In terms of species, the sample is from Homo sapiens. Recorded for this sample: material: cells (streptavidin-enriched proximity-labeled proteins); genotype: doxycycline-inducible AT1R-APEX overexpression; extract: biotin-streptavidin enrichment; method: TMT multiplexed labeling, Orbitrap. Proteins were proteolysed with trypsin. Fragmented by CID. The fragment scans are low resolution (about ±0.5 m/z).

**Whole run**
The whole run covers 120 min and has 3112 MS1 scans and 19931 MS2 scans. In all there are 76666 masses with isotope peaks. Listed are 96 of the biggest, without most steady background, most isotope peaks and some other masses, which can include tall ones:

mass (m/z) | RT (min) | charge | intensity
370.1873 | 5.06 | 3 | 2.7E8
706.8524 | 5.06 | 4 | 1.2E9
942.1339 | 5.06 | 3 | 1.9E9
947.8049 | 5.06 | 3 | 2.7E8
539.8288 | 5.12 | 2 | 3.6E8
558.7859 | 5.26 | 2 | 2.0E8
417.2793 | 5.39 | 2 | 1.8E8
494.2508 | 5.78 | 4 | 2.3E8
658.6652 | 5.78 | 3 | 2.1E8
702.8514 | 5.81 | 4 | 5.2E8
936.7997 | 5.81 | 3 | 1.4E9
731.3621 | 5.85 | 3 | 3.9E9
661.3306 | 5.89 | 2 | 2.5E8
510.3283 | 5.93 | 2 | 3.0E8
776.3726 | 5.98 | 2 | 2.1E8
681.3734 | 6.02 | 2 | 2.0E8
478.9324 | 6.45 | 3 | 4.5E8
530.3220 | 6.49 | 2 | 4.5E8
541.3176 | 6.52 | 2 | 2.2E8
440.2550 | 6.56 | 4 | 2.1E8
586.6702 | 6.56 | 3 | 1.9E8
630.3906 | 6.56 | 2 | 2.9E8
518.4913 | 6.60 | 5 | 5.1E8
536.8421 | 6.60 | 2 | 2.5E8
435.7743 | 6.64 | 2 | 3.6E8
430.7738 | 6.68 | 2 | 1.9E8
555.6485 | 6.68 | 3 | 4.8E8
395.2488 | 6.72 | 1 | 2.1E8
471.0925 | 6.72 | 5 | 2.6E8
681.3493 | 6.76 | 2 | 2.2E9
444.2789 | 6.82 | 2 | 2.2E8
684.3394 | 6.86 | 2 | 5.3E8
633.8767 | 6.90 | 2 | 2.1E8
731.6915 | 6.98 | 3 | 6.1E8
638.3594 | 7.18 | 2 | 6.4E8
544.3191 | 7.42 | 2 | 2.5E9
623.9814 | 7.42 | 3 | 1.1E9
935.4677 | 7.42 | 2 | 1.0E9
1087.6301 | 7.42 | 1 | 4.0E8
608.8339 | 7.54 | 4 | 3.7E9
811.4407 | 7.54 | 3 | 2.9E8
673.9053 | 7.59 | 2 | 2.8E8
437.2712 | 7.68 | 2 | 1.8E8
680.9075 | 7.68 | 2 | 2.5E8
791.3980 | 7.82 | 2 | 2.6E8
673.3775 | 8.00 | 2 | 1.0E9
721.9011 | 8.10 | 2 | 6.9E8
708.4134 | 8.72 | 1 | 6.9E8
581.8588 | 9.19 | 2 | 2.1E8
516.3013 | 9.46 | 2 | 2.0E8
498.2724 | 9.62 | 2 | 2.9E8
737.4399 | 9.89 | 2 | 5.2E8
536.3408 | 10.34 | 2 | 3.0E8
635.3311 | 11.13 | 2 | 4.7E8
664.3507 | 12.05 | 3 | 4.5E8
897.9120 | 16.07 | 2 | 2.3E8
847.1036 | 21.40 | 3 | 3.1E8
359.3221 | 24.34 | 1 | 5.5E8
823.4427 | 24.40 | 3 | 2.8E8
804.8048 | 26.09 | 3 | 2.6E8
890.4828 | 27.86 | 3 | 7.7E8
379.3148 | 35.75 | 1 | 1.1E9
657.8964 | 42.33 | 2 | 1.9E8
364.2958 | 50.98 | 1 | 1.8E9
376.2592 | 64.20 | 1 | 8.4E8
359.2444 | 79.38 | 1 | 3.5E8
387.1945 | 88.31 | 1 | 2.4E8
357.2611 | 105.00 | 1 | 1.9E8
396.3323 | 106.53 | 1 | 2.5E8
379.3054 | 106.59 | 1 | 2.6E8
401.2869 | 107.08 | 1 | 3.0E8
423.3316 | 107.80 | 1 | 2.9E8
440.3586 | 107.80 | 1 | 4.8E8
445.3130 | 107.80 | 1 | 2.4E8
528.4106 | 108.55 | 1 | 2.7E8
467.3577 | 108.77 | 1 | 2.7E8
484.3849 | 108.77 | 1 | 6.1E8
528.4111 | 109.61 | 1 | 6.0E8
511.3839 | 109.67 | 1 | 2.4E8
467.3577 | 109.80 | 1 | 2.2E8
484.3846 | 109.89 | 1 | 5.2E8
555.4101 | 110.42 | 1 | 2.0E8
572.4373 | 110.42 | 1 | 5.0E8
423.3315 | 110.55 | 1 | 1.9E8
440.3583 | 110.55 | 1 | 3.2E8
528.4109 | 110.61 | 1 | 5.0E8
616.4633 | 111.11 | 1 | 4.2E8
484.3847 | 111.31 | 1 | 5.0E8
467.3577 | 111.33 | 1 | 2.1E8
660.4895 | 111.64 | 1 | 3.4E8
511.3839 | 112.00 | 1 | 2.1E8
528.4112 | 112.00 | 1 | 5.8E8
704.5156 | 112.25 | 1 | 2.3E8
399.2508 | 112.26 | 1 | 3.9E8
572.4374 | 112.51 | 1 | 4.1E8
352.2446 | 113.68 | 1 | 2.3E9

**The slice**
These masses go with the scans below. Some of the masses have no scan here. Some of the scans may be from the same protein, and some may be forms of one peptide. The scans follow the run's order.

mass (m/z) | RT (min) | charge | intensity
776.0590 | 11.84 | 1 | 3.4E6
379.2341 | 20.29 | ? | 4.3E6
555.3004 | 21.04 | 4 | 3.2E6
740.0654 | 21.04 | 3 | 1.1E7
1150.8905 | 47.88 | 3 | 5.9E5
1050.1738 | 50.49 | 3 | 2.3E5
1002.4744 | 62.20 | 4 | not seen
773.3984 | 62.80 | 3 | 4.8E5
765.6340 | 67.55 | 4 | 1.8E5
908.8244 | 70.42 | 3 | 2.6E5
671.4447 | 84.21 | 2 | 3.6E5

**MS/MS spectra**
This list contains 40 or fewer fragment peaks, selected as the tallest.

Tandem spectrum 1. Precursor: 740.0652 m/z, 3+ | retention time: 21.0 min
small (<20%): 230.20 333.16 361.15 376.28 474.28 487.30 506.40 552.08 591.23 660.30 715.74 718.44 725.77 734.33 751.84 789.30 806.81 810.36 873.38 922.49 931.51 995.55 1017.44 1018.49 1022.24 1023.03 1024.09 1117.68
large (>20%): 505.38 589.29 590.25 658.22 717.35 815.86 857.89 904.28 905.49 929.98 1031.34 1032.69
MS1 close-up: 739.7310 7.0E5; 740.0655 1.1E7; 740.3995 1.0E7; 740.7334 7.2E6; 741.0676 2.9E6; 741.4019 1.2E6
Peak assignments:
m/z 857.89: b14(2+)
m/z 658.22: y10(2+)
m/z 815.86: y13(2+)
m/z 505.38: y2
m/z 589.29: b3
m/z 904.28: b6
m/z 717.35: y4
m/z 929.98: y15(2+)
m/z 590.25: b3 iso1
m/z 873.38: y5 or y14(2+)
m/z 715.74: y11(2+)
m/z 506.40: y2 iso1
m/z 718.44: y4 iso1
m/z 361.15: b1
m/z 376.28: y1
m/z 751.84: b12(2+)
m/z 1017.44: b7
m/z 487.30: y2-H2O
m/z 789.30: b5
m/z 660.30: b4
m/z 474.28: b2
m/z 333.16: a1
m/z 552.08: y8(2+)
m/z 734.33: parent-H2O(3+)
First choice: [+229.1629]-MLDAEDIVGTARPDEK[+229.1629] (secure)
Protein: Alpha-actinin-1 (ACTN1, P12814)

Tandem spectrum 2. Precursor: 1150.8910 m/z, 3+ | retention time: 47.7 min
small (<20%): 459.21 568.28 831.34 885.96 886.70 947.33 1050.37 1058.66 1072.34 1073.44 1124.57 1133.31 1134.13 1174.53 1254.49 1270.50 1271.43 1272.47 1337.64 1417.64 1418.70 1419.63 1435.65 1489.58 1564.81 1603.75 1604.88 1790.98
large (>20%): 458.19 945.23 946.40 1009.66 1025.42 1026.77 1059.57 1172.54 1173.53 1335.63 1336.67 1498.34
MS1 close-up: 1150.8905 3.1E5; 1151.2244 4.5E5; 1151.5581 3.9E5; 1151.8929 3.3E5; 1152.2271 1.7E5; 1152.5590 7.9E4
Peak assignments:
m/z 945.23: b7
m/z 1025.42: y9
m/z 458.19: y4
m/z 946.40: b7 iso1
m/z 1172.54: y10
m/z 1335.63: y11
m/z 459.21: y4 iso1
m/z 1058.66: b18(2+)
m/z 1417.64: b11
m/z 885.96: b15-H2O(2+)
m/z 1270.50: b10
m/z 831.34: b6
First choice: [+229.1629]-VGDTNDNPPMFGQSVVEVYFPENNIPGER (probable)
Protein: Protocadherin-7 (PCDH7, O60245)

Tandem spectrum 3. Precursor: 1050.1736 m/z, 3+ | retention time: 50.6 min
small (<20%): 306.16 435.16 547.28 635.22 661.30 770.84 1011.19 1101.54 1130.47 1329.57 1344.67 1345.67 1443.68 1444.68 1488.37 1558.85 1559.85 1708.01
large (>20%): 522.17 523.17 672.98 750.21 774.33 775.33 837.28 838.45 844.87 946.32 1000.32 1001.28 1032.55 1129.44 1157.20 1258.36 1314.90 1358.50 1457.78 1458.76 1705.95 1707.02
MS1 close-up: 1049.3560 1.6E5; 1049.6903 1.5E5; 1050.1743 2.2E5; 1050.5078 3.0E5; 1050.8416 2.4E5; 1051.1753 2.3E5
Peak assignments:
m/z 774.33: b5
m/z 522.17: y4
m/z 946.32: b15(2+)
m/z 837.28: y7
m/z 750.21: y6
m/z 775.33: b5 iso1
m/z 672.98: b10(2+)
m/z 1000.32: y8
m/z 1258.36: y10
m/z 844.87: b13-H2O(2+) or b13-NH3(2+)
m/z 1457.78: b11
m/z 838.45: y7 iso1
m/z 1129.44: y9
m/z 523.17: y4 iso1
m/z 1705.95: b13
m/z 1458.76: b11 iso1
m/z 661.30: b4
m/z 635.22: y5
m/z 435.16: y3
m/z 547.28: b3
m/z 770.84: b12-H2O(2+)
m/z 1101.54: b8
m/z 306.16: y2
m/z 1130.47: y9 iso1
m/z 1344.67: b10
m/z 1329.57: y11
m/z 1558.85: b12
First choice: [+229.1629]-AFVNLPTENELTFNAEEYSDISEMR (secure)
Protein: Nck-associated protein 1 (NCKAP1, Q9Y2A7)

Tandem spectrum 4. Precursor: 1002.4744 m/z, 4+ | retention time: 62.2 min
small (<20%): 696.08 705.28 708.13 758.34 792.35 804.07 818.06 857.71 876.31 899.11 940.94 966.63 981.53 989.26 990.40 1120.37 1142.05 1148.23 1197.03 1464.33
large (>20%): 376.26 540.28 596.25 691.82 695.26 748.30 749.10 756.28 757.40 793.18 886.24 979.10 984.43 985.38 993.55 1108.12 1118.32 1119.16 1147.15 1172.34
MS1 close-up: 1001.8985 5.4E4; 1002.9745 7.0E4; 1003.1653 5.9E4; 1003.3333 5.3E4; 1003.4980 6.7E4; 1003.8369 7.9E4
Peak assignments:
m/z 1147.15: y20(2+)
m/z 793.18: b11(2+)
m/z 756.28: y6
m/z 1118.32: y19(2+)
m/z 540.28: y9(2+)
m/z 857.71: b12(2+)
m/z 1464.33: b23(2+)
First choice: [+229.1629]-VWDFYTEETLAEGPPYDWELAQGPPEPPEEER as its M+1 isotope (uncertain)
Protein: Myotubularin-related protein 5 (SBF1, O95248), if the peptide is right

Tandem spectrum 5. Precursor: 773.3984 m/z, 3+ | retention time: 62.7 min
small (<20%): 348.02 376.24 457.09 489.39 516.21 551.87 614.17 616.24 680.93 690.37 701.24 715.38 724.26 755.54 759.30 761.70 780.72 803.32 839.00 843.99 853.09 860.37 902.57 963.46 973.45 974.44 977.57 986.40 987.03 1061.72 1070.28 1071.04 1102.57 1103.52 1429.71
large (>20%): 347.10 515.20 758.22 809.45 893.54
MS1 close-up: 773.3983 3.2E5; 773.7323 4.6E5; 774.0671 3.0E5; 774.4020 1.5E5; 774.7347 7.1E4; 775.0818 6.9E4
Peak assignments:
m/z 893.54: b15-H2O(2+)
m/z 515.20: y5
m/z 347.10: y3
m/z 758.22: y8
m/z 809.45: b13(2+)
m/z 902.57: b15(2+)
m/z 973.45: b7
m/z 614.17: y6
m/z 843.99: b14-H2O(2+)
m/z 701.24: y7
m/z 977.57: b17-H2O(2+)
m/z 853.09: b14(2+)
m/z 715.38: b11-H2O(2+)
m/z 516.21: y5 iso1
m/z 724.26: b11(2+)
m/z 803.32: b5
m/z 616.24: b9(2+)
m/z 1071.04: b19(2+)
m/z 759.30: y8 iso1
m/z 1102.57: b8
m/z 986.40: b17(2+)
m/z 551.87: b8(2+)
m/z 780.72: b12(2+)
m/z 690.37: b4
m/z 680.93: b10(2+)
m/z 974.44: b7 iso1
m/z 1061.72: b19-H2O(2+)
m/z 1429.71: b11-H2O
m/z 1103.52: b8 iso1
m/z 860.37: b6
First choice: [+229.1629]-FVDVLGLEEESLGSVPAPAC[+57.0215] (secure)
Protein: Ubiquitin carboxyl-terminal hydrolase isozyme L1 (UCHL1, P09936)

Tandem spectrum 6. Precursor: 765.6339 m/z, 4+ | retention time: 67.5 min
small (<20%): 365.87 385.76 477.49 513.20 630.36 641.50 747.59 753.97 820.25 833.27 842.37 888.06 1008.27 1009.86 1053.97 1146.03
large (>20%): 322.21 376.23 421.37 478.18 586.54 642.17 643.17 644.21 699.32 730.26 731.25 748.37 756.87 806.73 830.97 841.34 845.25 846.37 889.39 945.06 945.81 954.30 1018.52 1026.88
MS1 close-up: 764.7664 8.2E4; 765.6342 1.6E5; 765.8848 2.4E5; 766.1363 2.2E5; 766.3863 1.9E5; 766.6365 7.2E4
Peak assignments:
m/z 643.17: y6
m/z 1026.88: b16(2+)
m/z 845.25: y8
m/z 730.26: y7
m/z 945.06: b15(2+)
m/z 841.34: b6
m/z 954.30: y16(2+) or b7
m/z 644.21: y6 iso1
m/z 846.37: y8 iso1
m/z 889.39: y15(2+)
m/z 699.32: b4
m/z 731.25: y7 iso1
m/z 322.21: y6(2+)
m/z 830.97: b13(2+)
m/z 842.37: b6 iso1
m/z 513.20: b8(2+)
m/z 1008.27: y9
m/z 833.27: y14(2+)
m/z 1053.97: y18(2+)
m/z 1146.03: y20(2+)
First choice: [+229.1629]-VEQIAAIAQELNELDYYDSPSVNAR and a sodium ion in place of a proton (+21.982 Da), position not fixed by the fragments (probable)
Protein: Alpha-actinin-1 (ACTN1, P12814)

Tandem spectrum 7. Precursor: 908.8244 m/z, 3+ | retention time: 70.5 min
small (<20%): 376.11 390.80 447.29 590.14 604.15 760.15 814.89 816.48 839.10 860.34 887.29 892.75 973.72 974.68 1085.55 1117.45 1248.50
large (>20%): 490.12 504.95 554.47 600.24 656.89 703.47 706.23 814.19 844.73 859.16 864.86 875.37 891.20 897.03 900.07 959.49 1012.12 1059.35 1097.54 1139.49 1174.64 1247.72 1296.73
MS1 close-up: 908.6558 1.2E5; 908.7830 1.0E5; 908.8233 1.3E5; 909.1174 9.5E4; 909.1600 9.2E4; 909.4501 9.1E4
Peak assignments:
m/z 1097.54: y10
m/z 703.47: y6
m/z 1174.64: b21(2+)
m/z 816.48: y7
m/z 887.29: y8
m/z 604.15: y5
m/z 814.89: b14(2+)
First choice: [+229.1629]-DGVANVAEDVLVDTPIALVQVSDR (probable)
Protein: Protocadherin-7 (PCDH7, O60245)

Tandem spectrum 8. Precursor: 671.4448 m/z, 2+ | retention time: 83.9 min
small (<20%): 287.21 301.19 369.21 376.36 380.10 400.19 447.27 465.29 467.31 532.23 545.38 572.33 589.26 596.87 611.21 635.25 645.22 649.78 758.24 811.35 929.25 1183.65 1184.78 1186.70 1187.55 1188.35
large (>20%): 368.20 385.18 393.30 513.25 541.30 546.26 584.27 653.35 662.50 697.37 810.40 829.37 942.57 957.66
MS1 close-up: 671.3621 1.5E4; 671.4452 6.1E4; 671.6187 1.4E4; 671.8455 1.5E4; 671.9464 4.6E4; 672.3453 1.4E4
Peak assignments:
m/z 957.66: b7
m/z 662.50: parent-H2O(2+)
m/z 810.40: b6
m/z 697.37: b5
m/z 368.20: y3-NH3
m/z 584.27: b4
m/z 942.57: y8
m/z 829.37: y7
m/z 513.25: b3
m/z 385.18: y3
m/z 532.23: y4
m/z 400.19: b2
m/z 811.35: b6 iso1
m/z 645.22: y5
m/z 287.21: b1
m/z 380.10: y6(2+)
m/z 758.24: y6
First choice: [+229.1629]-GLLALLFPLR (secure)
Protein: Myotubularin-related protein 5 (SBF1, O95248)

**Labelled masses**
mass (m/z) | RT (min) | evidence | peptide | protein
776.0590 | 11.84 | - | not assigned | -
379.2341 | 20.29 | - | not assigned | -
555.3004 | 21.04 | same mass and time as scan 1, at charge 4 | [+229.1629]-MLDAEDIVGTARPDEK[+229.1629] | ACTN1
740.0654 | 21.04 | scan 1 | [+229.1629]-MLDAEDIVGTARPDEK[+229.1629] | ACTN1
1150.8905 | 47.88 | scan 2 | [+229.1629]-VGDTNDNPPMFGQSVVEVYFPENNIPGER | PCDH7
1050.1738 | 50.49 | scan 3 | [+229.1629]-AFVNLPTENELTFNAEEYSDISEMR | NCKAP1
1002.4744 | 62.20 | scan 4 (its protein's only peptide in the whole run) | [+229.1629]-VWDFYTEETLAEGPPYDWELAQGPPEPPEEER as its M+1 isotope (uncertain) | SBF1, if the peptide is right (rests on one peptide)
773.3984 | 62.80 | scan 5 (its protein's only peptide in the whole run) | [+229.1629]-FVDVLGLEEESLGSVPAPAC[+57.0215] | UCHL1 (rests on one peptide)
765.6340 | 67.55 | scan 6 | [+229.1629]-VEQIAAIAQELNELDYYDSPSVNAR, carrying a sodium ion in place of a proton (+21.982 Da) at an undetermined site | ACTN1
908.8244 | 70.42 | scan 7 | [+229.1629]-DGVANVAEDVLVDTPIALVQVSDR | PCDH7
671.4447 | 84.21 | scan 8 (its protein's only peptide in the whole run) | [+229.1629]-GLLALLFPLR | SBF1 (rests on one peptide)

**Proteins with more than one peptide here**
- Scans 1 and 6: 2 peptides of Alpha-actinin-1 (ACTN1, P12814). These scans cover residues 221-236 and 451-475 of its 892 residues.
- Scans 2 and 7: 2 peptides of Protocadherin-7 (PCDH7, O60245). These scans cover residues 427-450 and 525-553 of its 1069 residues.